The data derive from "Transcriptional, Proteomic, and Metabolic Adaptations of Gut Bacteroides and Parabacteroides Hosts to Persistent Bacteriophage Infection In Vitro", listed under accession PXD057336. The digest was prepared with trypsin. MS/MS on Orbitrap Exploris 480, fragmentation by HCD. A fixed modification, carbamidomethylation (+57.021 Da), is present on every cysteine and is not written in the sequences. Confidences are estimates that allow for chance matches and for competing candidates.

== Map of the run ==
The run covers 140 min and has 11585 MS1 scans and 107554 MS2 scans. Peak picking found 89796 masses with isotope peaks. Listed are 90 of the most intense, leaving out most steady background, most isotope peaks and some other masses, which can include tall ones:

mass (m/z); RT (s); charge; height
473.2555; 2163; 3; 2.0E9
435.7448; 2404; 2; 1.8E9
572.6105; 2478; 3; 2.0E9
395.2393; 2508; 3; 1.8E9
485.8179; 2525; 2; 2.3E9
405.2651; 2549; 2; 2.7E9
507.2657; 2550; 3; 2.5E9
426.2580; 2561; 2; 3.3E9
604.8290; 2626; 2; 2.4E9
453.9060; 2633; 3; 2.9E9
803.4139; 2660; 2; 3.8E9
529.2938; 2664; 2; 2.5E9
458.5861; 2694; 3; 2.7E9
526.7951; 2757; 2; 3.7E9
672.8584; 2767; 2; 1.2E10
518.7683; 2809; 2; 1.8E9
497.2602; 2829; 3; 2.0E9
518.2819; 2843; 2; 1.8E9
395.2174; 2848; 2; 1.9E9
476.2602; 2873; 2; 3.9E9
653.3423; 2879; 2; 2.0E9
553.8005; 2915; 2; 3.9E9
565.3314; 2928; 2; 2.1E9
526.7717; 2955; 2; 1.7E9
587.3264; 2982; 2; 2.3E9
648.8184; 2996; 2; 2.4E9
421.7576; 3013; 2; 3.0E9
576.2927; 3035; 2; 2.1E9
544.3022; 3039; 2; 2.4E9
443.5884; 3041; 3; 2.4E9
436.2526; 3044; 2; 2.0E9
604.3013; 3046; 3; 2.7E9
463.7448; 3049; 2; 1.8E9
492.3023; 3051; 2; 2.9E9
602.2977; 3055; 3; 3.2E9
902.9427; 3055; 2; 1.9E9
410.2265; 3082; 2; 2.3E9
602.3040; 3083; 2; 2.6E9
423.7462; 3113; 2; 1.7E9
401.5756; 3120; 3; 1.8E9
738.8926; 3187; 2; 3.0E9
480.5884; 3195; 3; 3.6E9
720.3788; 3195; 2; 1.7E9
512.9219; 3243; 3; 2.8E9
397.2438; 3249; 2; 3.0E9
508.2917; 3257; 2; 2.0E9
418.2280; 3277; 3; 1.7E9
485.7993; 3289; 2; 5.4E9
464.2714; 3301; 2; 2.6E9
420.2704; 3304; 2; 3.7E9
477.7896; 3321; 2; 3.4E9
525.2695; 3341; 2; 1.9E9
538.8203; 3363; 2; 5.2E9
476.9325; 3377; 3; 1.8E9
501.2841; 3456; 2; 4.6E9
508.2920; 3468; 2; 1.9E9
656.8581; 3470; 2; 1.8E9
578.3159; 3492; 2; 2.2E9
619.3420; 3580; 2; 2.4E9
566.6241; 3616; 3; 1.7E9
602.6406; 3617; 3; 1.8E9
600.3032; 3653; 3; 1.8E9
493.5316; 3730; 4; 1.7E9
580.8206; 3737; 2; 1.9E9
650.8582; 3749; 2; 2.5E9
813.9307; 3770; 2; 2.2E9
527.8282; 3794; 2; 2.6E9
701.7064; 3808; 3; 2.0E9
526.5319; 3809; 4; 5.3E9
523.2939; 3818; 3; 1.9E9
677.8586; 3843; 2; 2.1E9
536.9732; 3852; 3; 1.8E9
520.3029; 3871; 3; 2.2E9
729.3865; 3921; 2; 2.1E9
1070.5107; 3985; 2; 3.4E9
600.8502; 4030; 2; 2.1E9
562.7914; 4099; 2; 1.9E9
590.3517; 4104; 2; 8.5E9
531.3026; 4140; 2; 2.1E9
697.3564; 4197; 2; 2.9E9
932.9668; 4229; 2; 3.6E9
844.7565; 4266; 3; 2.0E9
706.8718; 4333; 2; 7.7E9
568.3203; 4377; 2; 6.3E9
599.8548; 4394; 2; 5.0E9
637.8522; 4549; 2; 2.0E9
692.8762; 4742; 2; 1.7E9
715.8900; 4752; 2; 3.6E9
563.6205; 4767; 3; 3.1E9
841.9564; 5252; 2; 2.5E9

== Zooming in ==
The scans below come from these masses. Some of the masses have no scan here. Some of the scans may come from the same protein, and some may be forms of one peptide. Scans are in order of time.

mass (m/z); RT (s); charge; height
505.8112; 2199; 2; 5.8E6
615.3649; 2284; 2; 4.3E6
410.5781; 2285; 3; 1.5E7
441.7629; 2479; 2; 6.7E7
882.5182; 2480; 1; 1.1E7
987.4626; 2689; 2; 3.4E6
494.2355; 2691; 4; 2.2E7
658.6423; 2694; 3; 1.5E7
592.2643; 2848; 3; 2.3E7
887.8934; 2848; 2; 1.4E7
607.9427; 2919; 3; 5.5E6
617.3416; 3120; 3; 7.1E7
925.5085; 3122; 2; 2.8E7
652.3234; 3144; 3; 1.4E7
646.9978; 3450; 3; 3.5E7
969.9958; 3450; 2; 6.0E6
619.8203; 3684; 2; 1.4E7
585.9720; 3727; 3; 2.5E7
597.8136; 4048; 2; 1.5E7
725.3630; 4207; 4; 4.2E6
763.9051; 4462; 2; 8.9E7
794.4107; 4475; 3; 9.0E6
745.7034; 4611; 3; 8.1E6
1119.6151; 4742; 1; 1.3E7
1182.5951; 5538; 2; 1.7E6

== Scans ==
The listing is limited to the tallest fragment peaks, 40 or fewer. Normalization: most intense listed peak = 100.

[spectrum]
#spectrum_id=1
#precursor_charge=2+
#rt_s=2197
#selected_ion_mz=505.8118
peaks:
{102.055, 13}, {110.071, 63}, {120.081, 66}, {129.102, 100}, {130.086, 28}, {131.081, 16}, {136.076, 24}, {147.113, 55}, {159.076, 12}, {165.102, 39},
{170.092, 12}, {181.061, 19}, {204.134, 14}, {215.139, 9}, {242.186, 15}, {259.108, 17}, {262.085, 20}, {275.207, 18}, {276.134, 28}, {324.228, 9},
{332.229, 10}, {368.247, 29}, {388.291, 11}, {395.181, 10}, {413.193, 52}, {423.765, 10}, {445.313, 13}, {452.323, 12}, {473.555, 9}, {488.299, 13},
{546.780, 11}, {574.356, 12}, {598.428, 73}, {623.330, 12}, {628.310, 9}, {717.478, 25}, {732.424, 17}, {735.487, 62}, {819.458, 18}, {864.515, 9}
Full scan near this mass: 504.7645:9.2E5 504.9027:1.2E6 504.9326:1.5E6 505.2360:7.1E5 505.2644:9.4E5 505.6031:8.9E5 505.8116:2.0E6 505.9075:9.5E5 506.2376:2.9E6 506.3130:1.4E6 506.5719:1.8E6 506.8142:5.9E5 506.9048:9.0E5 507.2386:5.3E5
Ion assignments: {"y1 +K": 147.113, "y2 +K": 275.207, "y3 +L": 388.291, "y5 +PI": 598.428, "y6 +H": 735.487, "y6²⁺": 368.247, "b2 +FQ": 276.134, "b3 +H": 413.193, "b5 +PI": 623.330, "b7 +LK": 864.515, "y1-H2O": 129.102, "y1-NH3": 130.086, "y7-NH3²⁺": 423.765, "b2-NH3": 259.108, "b3-H2O": 395.181, "int LK": 242.186, "int PIL": 324.228, "int PILK": 452.323, "imm H": 110.071, "imm F": 120.081}
Peptide: FQHPILKK
Est. probability: 99%
Other candidates: n/a
Protein: Glycosyl hydrolase family 109 protein 1 (BILFYP9_04770, A0A6N2XHH7, Bacteroides intestinalis)

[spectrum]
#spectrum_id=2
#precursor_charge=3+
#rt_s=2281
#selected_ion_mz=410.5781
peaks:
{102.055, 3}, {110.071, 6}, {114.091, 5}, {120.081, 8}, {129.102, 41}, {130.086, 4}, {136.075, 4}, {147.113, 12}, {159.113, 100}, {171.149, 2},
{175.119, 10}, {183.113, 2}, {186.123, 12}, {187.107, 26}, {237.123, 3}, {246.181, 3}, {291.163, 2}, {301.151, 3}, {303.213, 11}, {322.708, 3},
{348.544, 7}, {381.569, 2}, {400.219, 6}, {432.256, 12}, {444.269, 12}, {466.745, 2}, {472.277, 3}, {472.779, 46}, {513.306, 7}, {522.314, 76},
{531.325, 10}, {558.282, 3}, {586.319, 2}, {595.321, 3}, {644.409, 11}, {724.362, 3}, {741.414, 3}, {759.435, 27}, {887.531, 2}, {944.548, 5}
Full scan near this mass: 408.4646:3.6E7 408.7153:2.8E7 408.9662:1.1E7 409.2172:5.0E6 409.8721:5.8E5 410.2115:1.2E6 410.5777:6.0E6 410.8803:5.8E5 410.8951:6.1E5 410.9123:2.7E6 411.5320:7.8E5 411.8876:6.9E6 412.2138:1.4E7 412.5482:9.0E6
Ion assignments: {"y1 +R": 175.119, "y2 +K": 303.213, "y3 +E": 432.256, "y4 +V": 531.325, "y5 +L": 644.409, "y5²⁺": 322.708, "y6 +D": 759.435, "y7 +K": 887.531, "y7²⁺": 444.269, "y8 +G": 944.548, "y8²⁺": 472.779, "y9²⁺ +V": 522.314, "y9³⁺": 348.544, "y10³⁺ +V": 381.569, "b2 +SV": 187.107, "b6": 586.319, "a2": 159.113, "int GK": 186.123, "int GKD": 301.151, "int VGKD": 400.219, "imm E": 102.055}
Peptide: SVVGKDLVEKR
Est. probability: 99%
Other candidates: n/a
Protein: Glycosyl hydrolase family 109 protein 1 (BILFYP9_04770, A0A6N2XHH7, Bacteroides intestinalis)

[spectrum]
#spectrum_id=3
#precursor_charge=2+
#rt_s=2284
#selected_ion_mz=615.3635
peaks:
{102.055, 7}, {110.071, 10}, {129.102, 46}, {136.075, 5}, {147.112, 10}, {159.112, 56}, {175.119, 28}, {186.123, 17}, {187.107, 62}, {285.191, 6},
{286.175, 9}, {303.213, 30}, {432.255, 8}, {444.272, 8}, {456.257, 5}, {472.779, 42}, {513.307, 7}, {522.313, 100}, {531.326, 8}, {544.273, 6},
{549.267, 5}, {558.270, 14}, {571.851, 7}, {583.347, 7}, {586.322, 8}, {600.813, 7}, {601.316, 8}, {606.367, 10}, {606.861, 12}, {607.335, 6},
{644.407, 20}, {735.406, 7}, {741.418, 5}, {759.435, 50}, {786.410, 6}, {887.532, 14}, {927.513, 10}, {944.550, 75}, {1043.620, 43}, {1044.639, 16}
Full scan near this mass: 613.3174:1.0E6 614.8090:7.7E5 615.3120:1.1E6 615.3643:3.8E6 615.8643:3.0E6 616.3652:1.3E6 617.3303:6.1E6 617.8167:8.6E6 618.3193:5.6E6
Same neutral mass as scan 2, at another charge and at about the same time. The peaks in common include that scan's y4, y5, y6, y7, y7²⁺, y8, y8²⁺ and y9²⁺.
Ion assignments: {"y1 +R": 175.119, "y2 +K": 303.213, "y3 +E": 432.255, "y4 +V": 531.326, "y5 +L": 644.407, "y6 +D": 759.435, "y7 +K": 887.532, "y7²⁺": 444.272, "y8 +G": 944.550, "y8²⁺": 472.779, "y9 +V": 1043.620, "y9²⁺": 522.313, "y10²⁺ +V": 571.851, "b2 +SV": 187.107, "b3 +V": 286.175, "b6 +GKD": 586.322, "b9 +LVE": 927.513, "y6-H2O": 741.418, "a2": 159.112, "int GK": 186.123, "int VGK": 285.191, "imm E": 102.055}
Peptide: SVVGKDLVEKR
Est. probability: 99%
Other candidates: n/a
Protein: Glycosyl hydrolase family 109 protein 1 (BILFYP9_04770, A0A6N2XHH7, Bacteroides intestinalis)

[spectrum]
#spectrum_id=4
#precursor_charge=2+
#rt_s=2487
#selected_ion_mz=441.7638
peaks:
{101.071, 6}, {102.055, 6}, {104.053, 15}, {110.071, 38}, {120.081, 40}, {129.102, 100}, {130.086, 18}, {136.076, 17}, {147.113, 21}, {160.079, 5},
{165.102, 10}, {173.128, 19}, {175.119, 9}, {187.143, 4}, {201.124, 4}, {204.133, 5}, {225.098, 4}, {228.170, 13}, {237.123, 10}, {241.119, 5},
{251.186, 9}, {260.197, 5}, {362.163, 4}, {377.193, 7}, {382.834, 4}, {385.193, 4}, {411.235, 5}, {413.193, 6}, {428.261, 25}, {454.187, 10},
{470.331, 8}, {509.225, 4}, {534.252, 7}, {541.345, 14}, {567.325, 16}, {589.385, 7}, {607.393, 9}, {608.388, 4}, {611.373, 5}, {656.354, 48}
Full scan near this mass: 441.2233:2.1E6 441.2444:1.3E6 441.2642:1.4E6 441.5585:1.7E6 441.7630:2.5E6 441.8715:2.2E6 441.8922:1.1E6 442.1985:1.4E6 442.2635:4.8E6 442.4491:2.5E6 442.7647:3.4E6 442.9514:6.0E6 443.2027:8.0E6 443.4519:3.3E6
Relative to scan 1, this peptide measures about 128.10 Da lighter. Shared peaks include scan 1's b3 and y1. Moved by the same mass: scan 1's y3 to 260.197 (y2 here), y5 to 470.331 (y4 here), y6 to 607.393 (y5 here).
Ion assignments: {"y1 +K": 147.113, "y2 +L": 260.197, "y4 +PI": 470.331, "y5 +H": 607.393, "b3 +FQH": 413.193, "y1-H2O": 129.102, "y1-NH3": 130.086, "imm Q": 101.071, "imm H": 110.071, "imm F": 120.081}
Peptide: FQHPILK
Est. probability: 95%
Other candidates: n/a
Protein: Glycosyl hydrolase family 109 protein 1 (BILFYP9_04770, A0A6N2XHH7, Bacteroides intestinalis)

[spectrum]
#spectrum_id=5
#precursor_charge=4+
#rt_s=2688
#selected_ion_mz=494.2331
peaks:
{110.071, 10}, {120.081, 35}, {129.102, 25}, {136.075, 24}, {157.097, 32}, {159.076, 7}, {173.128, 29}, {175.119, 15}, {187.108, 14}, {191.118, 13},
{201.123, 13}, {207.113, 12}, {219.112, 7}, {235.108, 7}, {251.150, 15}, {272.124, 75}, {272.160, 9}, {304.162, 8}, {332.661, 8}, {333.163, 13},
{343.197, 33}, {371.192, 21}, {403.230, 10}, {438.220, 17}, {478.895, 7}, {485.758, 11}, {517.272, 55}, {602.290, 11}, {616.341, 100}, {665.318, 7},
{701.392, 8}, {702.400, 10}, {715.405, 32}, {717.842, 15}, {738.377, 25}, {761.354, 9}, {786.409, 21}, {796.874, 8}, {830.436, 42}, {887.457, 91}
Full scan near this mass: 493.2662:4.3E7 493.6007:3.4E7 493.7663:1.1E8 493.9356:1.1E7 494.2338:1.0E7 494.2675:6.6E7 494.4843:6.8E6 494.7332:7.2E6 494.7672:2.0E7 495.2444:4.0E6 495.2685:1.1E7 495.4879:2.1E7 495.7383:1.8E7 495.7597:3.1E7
Ion assignments: {"y12²⁺": 717.842, "y12³⁺": 478.895, "y13²⁺ +S": 761.354, "y14²⁺ +A": 796.874, "b2 +FA": 219.112, "y1-H2O": 129.102, "y2-NH3": 201.123, "a2": 191.118, "imm F": 120.081, "imm Y": 136.075}
Peptide: FAYASPEEEKETMDKAK
Est. probability: 90%
Other candidates: n/a
Protein: Glycosyl hydrolase family 109 protein 1 (BILFYP9_04770, A0A6N2XHH7, Bacteroides intestinalis)
Probably co-isolated: VGDVVNVER, charge 2, m/z 493.77; its peaks: b2 157.097, y1 175.119, b3 272.124, y2 304.162, b4 371.192, y3 403.230, y4 517.272, y5 616.341, y6 715.405, y7 830.436, y8 887.457

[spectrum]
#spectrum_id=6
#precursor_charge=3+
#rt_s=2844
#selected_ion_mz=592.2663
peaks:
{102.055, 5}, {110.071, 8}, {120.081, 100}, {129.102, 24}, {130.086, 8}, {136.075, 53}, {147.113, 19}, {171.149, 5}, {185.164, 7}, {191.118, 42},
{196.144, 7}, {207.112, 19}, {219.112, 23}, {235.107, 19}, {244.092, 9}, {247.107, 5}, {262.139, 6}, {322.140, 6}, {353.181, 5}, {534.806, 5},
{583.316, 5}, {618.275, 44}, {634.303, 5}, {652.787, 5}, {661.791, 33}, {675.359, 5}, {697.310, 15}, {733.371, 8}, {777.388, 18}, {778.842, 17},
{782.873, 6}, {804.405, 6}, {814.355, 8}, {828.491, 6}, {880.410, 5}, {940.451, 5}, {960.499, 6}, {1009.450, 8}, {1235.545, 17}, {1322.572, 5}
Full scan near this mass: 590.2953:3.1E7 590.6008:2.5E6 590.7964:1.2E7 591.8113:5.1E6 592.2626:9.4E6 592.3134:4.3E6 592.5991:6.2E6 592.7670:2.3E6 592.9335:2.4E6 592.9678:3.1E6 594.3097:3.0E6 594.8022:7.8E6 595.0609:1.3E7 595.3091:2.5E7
Relative to scan 5, the neutral mass is about 199.13 Da lighter. Recurring here: that scan's b2. Moved by the same mass, divided by the ion's charge: that scan's y12²⁺ to 618.275 (y10²⁺ here), y13²⁺ to 661.791 (y11²⁺ here), y14²⁺ to 697.310 (y12²⁺ here).
Ion assignments: {"y1 +K": 147.113, "y2 +D": 262.139, "y7": 880.410, "y8 +E": 1009.450, "y10 +PE": 1235.545, "y10²⁺": 618.275, "y11 +S": 1322.572, "y11²⁺": 661.791, "y12²⁺ +A": 697.310, "y13²⁺ +Y": 778.842, "y14²⁺ +A": 814.355, "b2 +FA": 219.112, "y1-H2O": 129.102, "y1-NH3": 130.086, "y11-H2O²⁺": 652.787, "a2": 191.118, "int AY-CO": 207.112, "int AY": 235.107, "int YAS": 322.140, "imm E": 102.055, "imm F": 120.081, "imm Y": 136.075}
Peptide: FAYASPEEEKETMDK
Est. probability: 99%
Other candidates: n/a
Protein: Glycosyl hydrolase family 109 protein 1 (BILFYP9_04770, A0A6N2XHH7, Bacteroides intestinalis)

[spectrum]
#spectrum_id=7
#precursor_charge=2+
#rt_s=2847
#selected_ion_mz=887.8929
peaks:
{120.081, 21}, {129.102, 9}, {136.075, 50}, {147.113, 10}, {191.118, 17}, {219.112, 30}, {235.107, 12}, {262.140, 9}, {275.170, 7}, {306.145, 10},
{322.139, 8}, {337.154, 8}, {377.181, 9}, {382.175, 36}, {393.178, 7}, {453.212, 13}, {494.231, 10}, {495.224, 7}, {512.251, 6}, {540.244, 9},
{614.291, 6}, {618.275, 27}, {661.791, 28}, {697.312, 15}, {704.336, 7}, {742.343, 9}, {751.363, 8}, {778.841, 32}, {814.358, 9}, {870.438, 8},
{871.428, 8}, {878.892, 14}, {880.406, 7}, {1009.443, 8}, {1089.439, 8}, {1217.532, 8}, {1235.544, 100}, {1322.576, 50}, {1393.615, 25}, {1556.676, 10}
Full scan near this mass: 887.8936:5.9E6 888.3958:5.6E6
The same neutral mass as scan 6, at another charge and at about the same time. The peaks in common include that scan's y8, y10, y10²⁺, y11, y11²⁺, y12²⁺, y13²⁺ and y14²⁺.
Ion assignments: {"y1 +K": 147.113, "y2 +D": 262.140, "y3 +M": 393.178, "y4 +T": 494.231, "y6 +KE": 751.363, "y7 +E": 880.406, "y8 +E": 1009.443, "y10 +PE": 1235.544, "y10²⁺": 618.275, "y11 +S": 1322.576, "y11²⁺": 661.791, "y12 +A": 1393.615, "y12²⁺": 697.312, "y13 +Y": 1556.676, "y13²⁺": 778.841, "y14²⁺ +A": 814.358, "b2 +FA": 219.112, "b3 +Y": 382.175, "b4 +A": 453.212, "b5 +S": 540.244, "y1-H2O": 129.102, "y10-H2O": 1217.532, "a2": 191.118, "a5": 512.251, "p-H2O²⁺": 878.892, "int AY": 235.107, "int AYA": 306.145, "int YAS": 322.139, "imm F": 120.081, "imm Y": 136.075}
Peptide: FAYASPEEEKETMDK
Est. probability: 99%
Other candidates: n/a
Protein: Glycosyl hydrolase family 109 protein 1 (BILFYP9_04770, A0A6N2XHH7, Bacteroides intestinalis)

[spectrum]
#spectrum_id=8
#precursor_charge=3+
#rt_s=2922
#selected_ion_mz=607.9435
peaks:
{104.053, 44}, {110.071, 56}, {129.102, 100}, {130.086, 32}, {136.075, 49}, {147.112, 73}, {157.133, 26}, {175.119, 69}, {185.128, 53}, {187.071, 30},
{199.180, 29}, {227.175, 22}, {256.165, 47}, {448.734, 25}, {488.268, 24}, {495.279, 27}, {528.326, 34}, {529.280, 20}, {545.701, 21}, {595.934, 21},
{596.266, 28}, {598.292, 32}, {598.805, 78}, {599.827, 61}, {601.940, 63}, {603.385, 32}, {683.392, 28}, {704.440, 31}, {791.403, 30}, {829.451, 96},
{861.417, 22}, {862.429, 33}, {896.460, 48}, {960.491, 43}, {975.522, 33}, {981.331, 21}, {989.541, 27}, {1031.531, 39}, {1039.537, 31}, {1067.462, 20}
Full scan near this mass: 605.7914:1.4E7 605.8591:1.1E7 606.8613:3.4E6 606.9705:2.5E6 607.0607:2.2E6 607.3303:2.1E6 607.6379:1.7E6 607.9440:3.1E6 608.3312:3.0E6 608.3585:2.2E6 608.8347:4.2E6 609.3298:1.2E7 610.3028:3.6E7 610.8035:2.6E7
Ion assignments: {"y1 +R": 175.119, "y5": 603.385, "y6 +T": 704.440, "b8": 981.331, "p-H2O³⁺": 601.940, "imm H": 110.071}
Peptide: CDDFRN(deam)GDHTTTLIR
Est. probability: 60%
Other candidates: other 40%
Protein: Glycosyl hydrolase family 109 protein 1 (BILFYP9_04770, A0A6N2XHH7, Bacteroides intestinalis), if the peptide is right

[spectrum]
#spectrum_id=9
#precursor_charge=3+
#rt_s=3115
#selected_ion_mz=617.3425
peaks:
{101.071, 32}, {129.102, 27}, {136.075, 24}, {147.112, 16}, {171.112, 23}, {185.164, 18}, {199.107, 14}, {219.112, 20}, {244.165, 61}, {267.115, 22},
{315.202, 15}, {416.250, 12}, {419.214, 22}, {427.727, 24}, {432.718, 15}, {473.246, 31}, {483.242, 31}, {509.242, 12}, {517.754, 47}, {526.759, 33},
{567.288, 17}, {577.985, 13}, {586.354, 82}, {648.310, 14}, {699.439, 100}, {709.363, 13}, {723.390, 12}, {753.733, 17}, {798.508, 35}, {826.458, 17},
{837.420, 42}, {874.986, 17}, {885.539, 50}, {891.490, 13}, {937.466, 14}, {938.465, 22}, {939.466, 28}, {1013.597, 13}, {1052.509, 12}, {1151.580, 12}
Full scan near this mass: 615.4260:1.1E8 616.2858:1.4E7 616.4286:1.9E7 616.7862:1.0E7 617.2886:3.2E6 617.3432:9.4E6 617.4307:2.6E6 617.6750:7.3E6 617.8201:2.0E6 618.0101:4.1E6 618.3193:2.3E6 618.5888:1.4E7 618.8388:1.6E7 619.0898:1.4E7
Ion assignments: {"y1 +K": 147.112, "y2 +P": 244.165, "y3 +A": 315.202, "y4 +T": 416.250, "y6 +GL": 586.354, "y7 +I": 699.439, "y8 +V": 798.508, "y9 +S": 885.539, "y10 +Q": 1013.597, "y16²⁺": 826.458, "y17²⁺ +P": 874.986, "b2 +TP": 199.107, "b7": 709.363, "b8 +Q": 837.420, "b8²⁺": 419.214, "b9²⁺ +Q": 483.242, "b10 +S": 1052.509, "b10²⁺": 526.759, "b11 +V": 1151.580, "y1-H2O": 129.102, "b10-H2O²⁺": 517.754, "b11-H2O²⁺": 567.288, "a2": 171.112, "imm Q": 101.071}
Peptide: TPERPAGQQSVIGLTAPK
Est. probability: 99%
Other candidates: n/a
Protein: Glycosyl hydrolase family 109 protein 1 (BILFYP9_04770, A0A6N2XHH7, Bacteroides intestinalis)

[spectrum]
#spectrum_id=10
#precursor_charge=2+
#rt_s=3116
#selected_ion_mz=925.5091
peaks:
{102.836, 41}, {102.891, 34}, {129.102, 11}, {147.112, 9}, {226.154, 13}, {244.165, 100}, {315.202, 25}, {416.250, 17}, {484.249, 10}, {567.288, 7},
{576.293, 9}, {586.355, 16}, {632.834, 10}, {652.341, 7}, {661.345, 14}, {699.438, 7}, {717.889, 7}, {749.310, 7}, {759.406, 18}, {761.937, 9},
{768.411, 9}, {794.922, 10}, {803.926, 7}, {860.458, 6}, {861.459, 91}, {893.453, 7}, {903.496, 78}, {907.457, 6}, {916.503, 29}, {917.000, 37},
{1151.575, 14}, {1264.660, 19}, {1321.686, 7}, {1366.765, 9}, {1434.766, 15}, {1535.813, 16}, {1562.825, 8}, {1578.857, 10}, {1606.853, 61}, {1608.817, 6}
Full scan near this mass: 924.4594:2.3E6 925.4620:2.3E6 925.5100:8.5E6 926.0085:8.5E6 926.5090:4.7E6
Same neutral mass as scan 9, in a different charge state and at about the same time. Shared peaks include scan 9's b11, y1, y2, y3, y4, y6 and y7.
Ion assignments: {"y1 +K": 147.112, "y2 +P": 244.165, "y3 +A": 315.202, "y4 +T": 416.250, "y6 +GL": 586.355, "y7 +I": 699.438, "y14": 1366.765, "y15²⁺ +R": 761.937, "b4": 484.249, "b6 +PA": 652.341, "b11": 1151.575, "b11²⁺": 576.293, "b12 +I": 1264.660, "b12²⁺": 632.834, "b13 +G": 1321.686, "b13²⁺": 661.345, "b14 +L": 1434.766, "b14²⁺": 717.889, "b15 +T": 1535.813, "b15²⁺": 768.411, "b16 +A": 1606.853, "b16²⁺": 803.926, "y1-H2O": 129.102, "y2-H2O": 226.154, "b11-H2O²⁺": 567.288, "b15-H2O²⁺": 759.406, "b16-H2O²⁺": 794.922, "a16": 1578.857, "p-H2O²⁺": 916.503, "p-NH3²⁺": 917.000}
Peptide: TPERPAGQQSVIGLTAPK
Est. probability: 99%
Other candidates: n/a
Protein: Glycosyl hydrolase family 109 protein 1 (BILFYP9_04770, A0A6N2XHH7, Bacteroides intestinalis)

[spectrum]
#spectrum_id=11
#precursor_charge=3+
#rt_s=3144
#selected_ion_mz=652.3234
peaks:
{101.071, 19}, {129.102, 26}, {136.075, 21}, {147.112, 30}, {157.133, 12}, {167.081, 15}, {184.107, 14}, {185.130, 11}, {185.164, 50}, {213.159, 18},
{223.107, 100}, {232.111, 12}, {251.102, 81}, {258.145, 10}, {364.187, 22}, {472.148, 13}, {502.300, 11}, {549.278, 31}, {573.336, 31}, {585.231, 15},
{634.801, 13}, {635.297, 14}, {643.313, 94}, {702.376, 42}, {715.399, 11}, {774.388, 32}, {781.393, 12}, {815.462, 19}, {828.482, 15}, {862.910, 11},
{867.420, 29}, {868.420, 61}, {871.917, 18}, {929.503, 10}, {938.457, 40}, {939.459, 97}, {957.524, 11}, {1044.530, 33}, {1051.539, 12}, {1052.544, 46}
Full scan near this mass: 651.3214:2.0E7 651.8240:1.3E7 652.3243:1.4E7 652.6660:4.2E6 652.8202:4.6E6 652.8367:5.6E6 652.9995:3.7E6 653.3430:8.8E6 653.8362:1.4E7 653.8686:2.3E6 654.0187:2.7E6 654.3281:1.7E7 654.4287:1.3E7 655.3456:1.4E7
Ion assignments: {"y4": 549.278, "y6 +PQ": 774.388, "y14²⁺": 871.917, "b2 +VI": 213.159, "y14-H2O²⁺": 862.910, "a2": 185.164, "imm Q": 101.071, "imm Y": 136.075}
Peptide: VIEIQHNVM(ox)TPQPYNR
Est. probability: 30%
Other candidates: other 70%
Protein: Glycosyl hydrolase family 109 protein 1 (BILFYP9_04770, A0A6N2XHH7, Bacteroides intestinalis), if the peptide is right

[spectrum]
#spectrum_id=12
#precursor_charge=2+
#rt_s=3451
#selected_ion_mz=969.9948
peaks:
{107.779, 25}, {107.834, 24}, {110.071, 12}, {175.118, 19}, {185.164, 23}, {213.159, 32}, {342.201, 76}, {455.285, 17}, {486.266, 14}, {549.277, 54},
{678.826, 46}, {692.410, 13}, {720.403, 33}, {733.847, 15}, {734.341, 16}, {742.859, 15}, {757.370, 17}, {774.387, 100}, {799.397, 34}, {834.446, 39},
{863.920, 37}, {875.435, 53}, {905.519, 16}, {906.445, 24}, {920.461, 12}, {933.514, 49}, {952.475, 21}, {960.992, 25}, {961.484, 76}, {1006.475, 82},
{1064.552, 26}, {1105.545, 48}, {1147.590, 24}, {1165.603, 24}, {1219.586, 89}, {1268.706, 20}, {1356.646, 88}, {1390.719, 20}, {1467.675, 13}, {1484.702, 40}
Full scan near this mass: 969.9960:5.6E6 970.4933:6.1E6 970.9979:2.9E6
Ion assignments: {"y1 +R": 175.118, "y4 +PYN": 549.277, "y6 +PQ": 774.387, "y7 +T": 875.435, "y8 +M": 1006.475, "y9 +V": 1105.545, "y10 +N": 1219.586, "y11 +H": 1356.646, "y11²⁺": 678.826, "y12 +Q": 1484.702, "y12²⁺": 742.859, "y13²⁺ +I": 799.397, "y14²⁺ +E": 863.920, "y15²⁺ +I": 920.461, "b2 +VI": 213.159, "b3 +E": 342.201, "b4 +I": 455.285, "b6 +QH": 720.403, "b7 +N": 834.446, "b8 +V": 933.514, "b9 +M": 1064.552, "b10 +T": 1165.603, "b12 +PQ": 1390.719, "y12-NH3": 1467.675, "y12-H2O²⁺": 733.847, "y12-NH3²⁺": 734.341, "b10-H2O": 1147.590, "a2": 185.164, "a6": 692.410, "a8": 905.519, "p-H2O²⁺": 960.992, "p-NH3²⁺": 961.484, "imm H": 110.071}
Peptide: VIEIQHNVMTPQPYNR
Est. probability: 99%
Other candidates: n/a
Protein: Glycosyl hydrolase family 109 protein 1 (BILFYP9_04770, A0A6N2XHH7, Bacteroides intestinalis)

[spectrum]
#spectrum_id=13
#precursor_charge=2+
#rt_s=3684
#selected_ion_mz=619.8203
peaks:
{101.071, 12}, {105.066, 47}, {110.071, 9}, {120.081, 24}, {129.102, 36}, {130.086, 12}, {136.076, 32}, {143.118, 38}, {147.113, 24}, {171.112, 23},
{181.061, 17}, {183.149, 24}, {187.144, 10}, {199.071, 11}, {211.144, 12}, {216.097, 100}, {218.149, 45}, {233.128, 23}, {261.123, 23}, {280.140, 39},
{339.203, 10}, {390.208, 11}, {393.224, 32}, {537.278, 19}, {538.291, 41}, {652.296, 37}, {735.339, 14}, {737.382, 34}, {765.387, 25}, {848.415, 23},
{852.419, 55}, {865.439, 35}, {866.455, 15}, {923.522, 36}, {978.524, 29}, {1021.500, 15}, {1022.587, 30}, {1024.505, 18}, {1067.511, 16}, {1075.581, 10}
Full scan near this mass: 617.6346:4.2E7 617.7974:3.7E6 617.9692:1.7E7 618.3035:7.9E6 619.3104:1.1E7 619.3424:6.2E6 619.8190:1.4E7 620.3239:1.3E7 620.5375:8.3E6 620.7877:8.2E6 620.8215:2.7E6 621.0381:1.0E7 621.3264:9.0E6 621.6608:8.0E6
Ion assignments: {"y1 +K": 147.113, "y2 +A": 218.149, "y7": 737.382, "y8 +Q": 865.439, "y9 +I": 978.524, "y10 +P": 1075.581, "y10²⁺": 538.291, "b2 +YP": 261.123, "b9": 1021.500, "y1-H2O": 129.102, "y1-NH3": 130.086, "y8-NH3": 848.415, "a2": 233.128, "int PIQ": 339.203, "imm Q": 101.071, "imm Y": 136.076}
Peptide: YPIQGYALDAK
Est. probability: 90%
Other candidates: n/a
Protein: Glycosyl hydrolase family 109 protein 1 (BILFYP9_04770, A0A6N2XHH7, Bacteroides intestinalis)
Probably co-isolated: GLSQSIDFTGGR, charge 2, m/z 619.31; its peaks: b2 171.112, y4 390.208, y5 537.278, y7 765.387, y8 852.419, y10 1067.511

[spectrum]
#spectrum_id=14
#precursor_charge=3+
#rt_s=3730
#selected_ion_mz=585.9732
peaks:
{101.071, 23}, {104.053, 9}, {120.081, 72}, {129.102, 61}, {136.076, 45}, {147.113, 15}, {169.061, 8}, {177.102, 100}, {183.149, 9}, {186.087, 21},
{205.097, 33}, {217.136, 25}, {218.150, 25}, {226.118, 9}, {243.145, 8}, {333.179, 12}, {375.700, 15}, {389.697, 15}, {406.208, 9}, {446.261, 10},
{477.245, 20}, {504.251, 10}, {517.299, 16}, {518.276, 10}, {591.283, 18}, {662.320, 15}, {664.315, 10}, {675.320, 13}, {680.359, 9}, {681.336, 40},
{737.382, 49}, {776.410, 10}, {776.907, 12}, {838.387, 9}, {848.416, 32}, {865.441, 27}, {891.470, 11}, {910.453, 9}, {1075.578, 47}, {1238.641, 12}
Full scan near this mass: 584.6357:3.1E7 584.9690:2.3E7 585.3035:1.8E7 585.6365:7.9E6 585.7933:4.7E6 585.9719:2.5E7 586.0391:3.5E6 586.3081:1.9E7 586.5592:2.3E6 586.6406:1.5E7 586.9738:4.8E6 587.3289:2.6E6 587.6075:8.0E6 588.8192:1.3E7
Compared with scan 13, the neutral mass is about 517.27 Da heavier. Shared peaks include that scan's y1, y2, y7, y8 and y10.
Ion assignments: {"y1 +K": 147.113, "y2 +A": 218.150, "y3 +D": 333.179, "y4 +L": 446.261, "y5 +A": 517.299, "y6 +Y": 680.359, "y7 +G": 737.382, "y8 +Q": 865.441, "y10 +PI": 1075.578, "y11 +Y": 1238.641, "y14²⁺ +ANK": 776.410, "b2 +GF": 205.097, "b5 +ANK": 518.276, "b6 +Y": 681.336, "b7²⁺ +P": 389.697, "b8 +I": 891.470, "y1-H2O": 129.102, "y8-NH3": 848.416, "a2": 177.102, "int AN": 186.087, "int NK": 243.145, "int NKY": 406.208, "int ANKY": 477.245, "imm Q": 101.071, "imm F": 120.081, "imm Y": 136.076, "y14²⁺ M+1": 776.907}
Peptide: GFANKYPIQGYALDAK
Est. probability: 99%
Other candidates: n/a
Protein: Glycosyl hydrolase family 109 protein 1 (BILFYP9_04770, A0A6N2XHH7, Bacteroides intestinalis)

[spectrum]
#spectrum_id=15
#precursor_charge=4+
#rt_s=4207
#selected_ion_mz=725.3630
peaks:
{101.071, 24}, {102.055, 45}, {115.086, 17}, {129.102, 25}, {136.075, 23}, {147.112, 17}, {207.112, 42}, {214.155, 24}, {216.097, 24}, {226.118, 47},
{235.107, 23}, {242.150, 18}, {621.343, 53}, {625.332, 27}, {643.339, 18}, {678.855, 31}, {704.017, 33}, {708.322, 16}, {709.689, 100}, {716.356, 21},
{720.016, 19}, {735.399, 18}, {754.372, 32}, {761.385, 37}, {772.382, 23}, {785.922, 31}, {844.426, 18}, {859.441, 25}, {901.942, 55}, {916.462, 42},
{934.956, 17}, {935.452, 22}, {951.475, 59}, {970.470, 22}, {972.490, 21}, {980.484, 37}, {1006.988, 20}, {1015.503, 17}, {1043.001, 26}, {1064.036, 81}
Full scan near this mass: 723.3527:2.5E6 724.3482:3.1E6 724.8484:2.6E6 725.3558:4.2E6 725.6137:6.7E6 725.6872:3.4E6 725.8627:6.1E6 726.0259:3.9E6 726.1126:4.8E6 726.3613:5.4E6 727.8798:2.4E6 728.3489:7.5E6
Ion assignments: {"y1 +K": 147.112, "y6": 761.385, "y14²⁺": 844.426, "y15²⁺ +D": 901.942, "y16²⁺ +V": 951.475, "y17²⁺ +Q": 1015.503, "y18²⁺ +P": 1064.036, "y18³⁺": 709.689, "b2 +QL": 242.150, "b7": 643.339, "b8 +E": 772.382, "y1-H2O": 129.102, "y17-NH3²⁺": 1006.988, "b7-H2O": 625.332, "b8-H2O": 754.372, "a1": 101.071, "a2": 214.155, "int SF-CO": 207.112, "int NT": 216.097, "int PQ": 226.118, "int SF": 235.107, "imm E": 102.055}
Peptide: QLSASGVEPQVDNLNTHSFLPKEEMK
Est. probability: 90%
Other candidates: n/a
Protein: Glycosyl hydrolase family 109 protein 1 (BILFYP9_04770, A0A6N2XHH7, Bacteroides intestinalis)

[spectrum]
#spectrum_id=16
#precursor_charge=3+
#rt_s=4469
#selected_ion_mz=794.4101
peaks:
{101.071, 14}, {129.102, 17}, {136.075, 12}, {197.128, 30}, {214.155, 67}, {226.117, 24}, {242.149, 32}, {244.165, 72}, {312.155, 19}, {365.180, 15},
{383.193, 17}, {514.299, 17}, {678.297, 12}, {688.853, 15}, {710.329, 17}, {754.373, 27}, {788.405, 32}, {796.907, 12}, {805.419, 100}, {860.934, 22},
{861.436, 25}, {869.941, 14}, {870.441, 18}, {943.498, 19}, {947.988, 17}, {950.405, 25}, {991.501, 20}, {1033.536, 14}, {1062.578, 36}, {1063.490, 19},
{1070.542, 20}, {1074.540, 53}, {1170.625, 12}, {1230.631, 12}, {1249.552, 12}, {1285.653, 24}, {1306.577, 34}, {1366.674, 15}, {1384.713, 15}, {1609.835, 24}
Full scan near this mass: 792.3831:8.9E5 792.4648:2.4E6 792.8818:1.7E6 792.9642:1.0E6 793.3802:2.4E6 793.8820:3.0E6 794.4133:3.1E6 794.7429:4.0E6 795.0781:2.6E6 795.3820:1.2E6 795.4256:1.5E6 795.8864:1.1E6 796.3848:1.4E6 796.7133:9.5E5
Against scan 15, the neutral mass is about 517.21 Da lighter. The peaks in common include that scan's b2. Moved by the same mass, divided by the ion's charge: that scan's y6 to 244.165 (y2 here), y18²⁺ to 805.419 (y14²⁺ here).
Ion assignments: {"y2 +PK": 244.165, "y8": 943.498, "y10 +NL": 1170.625, "y11 +D": 1285.653, "y12 +V": 1384.713, "y14 +PQ": 1609.835, "y14²⁺": 805.419, "y15²⁺ +E": 869.941, "y17²⁺ +GV": 947.988, "y18²⁺ +S": 991.501, "y20²⁺ +SA": 1070.542, "b2 +QL": 242.149, "y1-H2O": 129.102, "y14-NH3²⁺": 796.907, "y15-H2O²⁺": 860.934, "b3-NH3": 312.155, "b4-NH3": 383.193, "b8-H2O": 754.373, "a1": 101.071, "a2": 214.155, "p-H2O³⁺": 788.405, "int PQ": 226.117, "y15-H2O²⁺ M+1": 861.436, "y15²⁺ M+1": 870.441}
Peptide: QLSASGVEPQVDNLNTHSFLPK
Est. probability: 90%
Other candidates: n/a
Protein: Glycosyl hydrolase family 109 protein 1 (BILFYP9_04770, A0A6N2XHH7, Bacteroides intestinalis)
Probably co-isolated: GLIGGELCEM(ox)PLER, charge 2, m/z 795.38; its peaks: y4 514.299, y7 950.405, y8 1063.490, y10 1249.552, y11 1306.577

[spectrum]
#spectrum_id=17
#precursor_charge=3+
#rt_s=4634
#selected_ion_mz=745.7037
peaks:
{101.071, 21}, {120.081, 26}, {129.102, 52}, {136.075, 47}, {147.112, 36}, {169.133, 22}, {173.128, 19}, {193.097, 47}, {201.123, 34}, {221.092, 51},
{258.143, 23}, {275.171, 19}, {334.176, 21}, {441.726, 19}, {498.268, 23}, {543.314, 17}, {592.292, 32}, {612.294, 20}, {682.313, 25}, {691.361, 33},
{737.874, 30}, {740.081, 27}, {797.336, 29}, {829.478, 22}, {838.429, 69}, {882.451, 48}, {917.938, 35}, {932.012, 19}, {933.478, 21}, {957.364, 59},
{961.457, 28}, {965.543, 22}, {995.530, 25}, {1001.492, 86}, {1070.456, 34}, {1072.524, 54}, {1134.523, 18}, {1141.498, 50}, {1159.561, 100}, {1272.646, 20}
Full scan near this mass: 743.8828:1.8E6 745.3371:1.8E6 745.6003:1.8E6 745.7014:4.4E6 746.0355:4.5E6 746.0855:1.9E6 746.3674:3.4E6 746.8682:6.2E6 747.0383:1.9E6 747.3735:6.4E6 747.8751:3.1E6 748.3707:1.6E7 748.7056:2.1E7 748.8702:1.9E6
Ion assignments: {"y5": 682.313, "y6 +D": 797.336, "y7 +C": 957.364, "y8 +L": 1070.456, "y9 +A": 1141.498, "b8": 882.451, "b8²⁺": 441.726, "b9 +I": 995.530, "b9²⁺": 498.268, "imm Q": 101.071, "imm F": 120.081, "imm Y": 136.075}
Peptide: FTHIPGTQIVALCDYEQSR
Est. probability: 90%
Other candidates: n/a
Protein: Glycosyl hydrolase family 109 protein 1 (BILFYP9_04770, A0A6N2XHH7, Bacteroides intestinalis)

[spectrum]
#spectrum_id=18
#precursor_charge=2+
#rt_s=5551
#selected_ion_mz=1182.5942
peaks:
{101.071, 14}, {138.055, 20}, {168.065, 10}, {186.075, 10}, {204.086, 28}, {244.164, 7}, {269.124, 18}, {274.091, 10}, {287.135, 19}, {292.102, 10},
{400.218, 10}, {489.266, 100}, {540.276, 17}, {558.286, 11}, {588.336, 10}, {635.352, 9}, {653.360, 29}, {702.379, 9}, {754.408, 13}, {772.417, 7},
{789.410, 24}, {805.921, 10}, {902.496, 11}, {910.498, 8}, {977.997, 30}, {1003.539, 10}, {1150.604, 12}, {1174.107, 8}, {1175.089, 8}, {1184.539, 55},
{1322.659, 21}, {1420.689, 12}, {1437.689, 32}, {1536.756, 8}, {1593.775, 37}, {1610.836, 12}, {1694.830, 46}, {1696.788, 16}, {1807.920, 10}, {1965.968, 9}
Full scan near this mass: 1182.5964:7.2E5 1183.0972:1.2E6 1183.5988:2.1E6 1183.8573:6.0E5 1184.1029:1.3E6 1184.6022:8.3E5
Ion assignments: {"y2 +PK": 244.164, "imm Q": 101.071}
Peptide: (pyro)-QLSASGVEPQVDNLNTHSFLPK
Est. probability: 60%
Other candidates: other 40%
Protein: Glycosyl hydrolase family 109 protein 1 (BILFYP9_04770, A0A6N2XHH7, Bacteroides intestinalis), if the peptide is right
Probably co-isolated: GTQLGTITGVDGDFTLSNVPSSAK, charge 2, m/z 1183.09; its peaks: b3 287.135, b4 400.218, y5 489.266, b6 558.286, y6 588.336, y7 702.379, b8 772.417, y8 789.410, y9 902.496, y10 1003.539, y11 1150.604, y13 1322.659, y14 1437.689, y15 1536.756, y16 1593.775, y17 1694.830, y20 1965.968

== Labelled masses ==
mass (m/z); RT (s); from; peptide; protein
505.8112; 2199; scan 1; FQHPILKK; Glycosyl hydrolase family 109 protein 1 (A0A6N2XHH7)
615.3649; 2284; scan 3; SVVGKDLVEKR; Glycosyl hydrolase family 109 protein 1 (A0A6N2XHH7)
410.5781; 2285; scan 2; SVVGKDLVEKR; Glycosyl hydrolase family 109 protein 1 (A0A6N2XHH7)
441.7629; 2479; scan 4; FQHPILK; Glycosyl hydrolase family 109 protein 1 (A0A6N2XHH7)
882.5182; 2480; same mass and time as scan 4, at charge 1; FQHPILK; Glycosyl hydrolase family 109 protein 1 (A0A6N2XHH7)
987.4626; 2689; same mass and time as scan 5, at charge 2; FAYASPEEEKETMDKAK; Glycosyl hydrolase family 109 protein 1 (A0A6N2XHH7)
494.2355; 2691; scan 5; FAYASPEEEKETMDKAK; Glycosyl hydrolase family 109 protein 1 (A0A6N2XHH7)
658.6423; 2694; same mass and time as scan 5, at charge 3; FAYASPEEEKETMDKAK; Glycosyl hydrolase family 109 protein 1 (A0A6N2XHH7)
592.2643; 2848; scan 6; FAYASPEEEKETMDK; Glycosyl hydrolase family 109 protein 1 (A0A6N2XHH7)
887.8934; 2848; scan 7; FAYASPEEEKETMDK; Glycosyl hydrolase family 109 protein 1 (A0A6N2XHH7)
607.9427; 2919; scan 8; CDDFRN(deam)GDHTTTLIR (uncertain); Glycosyl hydrolase family 109 protein 1 (A0A6N2XHH7), if the peptide is right
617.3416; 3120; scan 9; TPERPAGQQSVIGLTAPK; Glycosyl hydrolase family 109 protein 1 (A0A6N2XHH7)
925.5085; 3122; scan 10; TPERPAGQQSVIGLTAPK; Glycosyl hydrolase family 109 protein 1 (A0A6N2XHH7)
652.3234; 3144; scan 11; VIEIQHNVM(ox)TPQPYNR (only a guess); Glycosyl hydrolase family 109 protein 1 (A0A6N2XHH7), if the peptide is right
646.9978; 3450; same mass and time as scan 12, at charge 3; VIEIQHNVMTPQPYNR; Glycosyl hydrolase family 109 protein 1 (A0A6N2XHH7)
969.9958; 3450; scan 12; VIEIQHNVMTPQPYNR; Glycosyl hydrolase family 109 protein 1 (A0A6N2XHH7)
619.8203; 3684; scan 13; YPIQGYALDAK; Glycosyl hydrolase family 109 protein 1 (A0A6N2XHH7)
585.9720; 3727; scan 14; GFANKYPIQGYALDAK; Glycosyl hydrolase family 109 protein 1 (A0A6N2XHH7)
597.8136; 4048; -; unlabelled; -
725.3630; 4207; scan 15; QLSASGVEPQVDNLNTHSFLPKEEMK; Glycosyl hydrolase family 109 protein 1 (A0A6N2XHH7)
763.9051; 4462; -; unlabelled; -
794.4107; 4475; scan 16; QLSASGVEPQVDNLNTHSFLPK; Glycosyl hydrolase family 109 protein 1 (A0A6N2XHH7)
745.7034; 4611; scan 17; FTHIPGTQIVALCDYEQSR; Glycosyl hydrolase family 109 protein 1 (A0A6N2XHH7)
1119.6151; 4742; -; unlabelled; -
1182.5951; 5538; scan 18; (pyro)-QLSASGVEPQVDNLNTHSFLPK (uncertain); Glycosyl hydrolase family 109 protein 1 (A0A6N2XHH7), if the peptide is right

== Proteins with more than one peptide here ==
- Scans 1, 2, 3, 4, 5, 6, 7, 9, 10, 12, 13, 14, 15, 16 and 17: 12 peptides of Glycosyl hydrolase family 109 protein 1 (BILFYP9_04770, A0A6N2XHH7, Bacteroides intestinalis). These scans cover residues 45-62, 84-102, 288-298, 323-338, 347-388, 394-401 and 479-495 of its 510 residues. Scans 8, 11 and 18 may belong here too.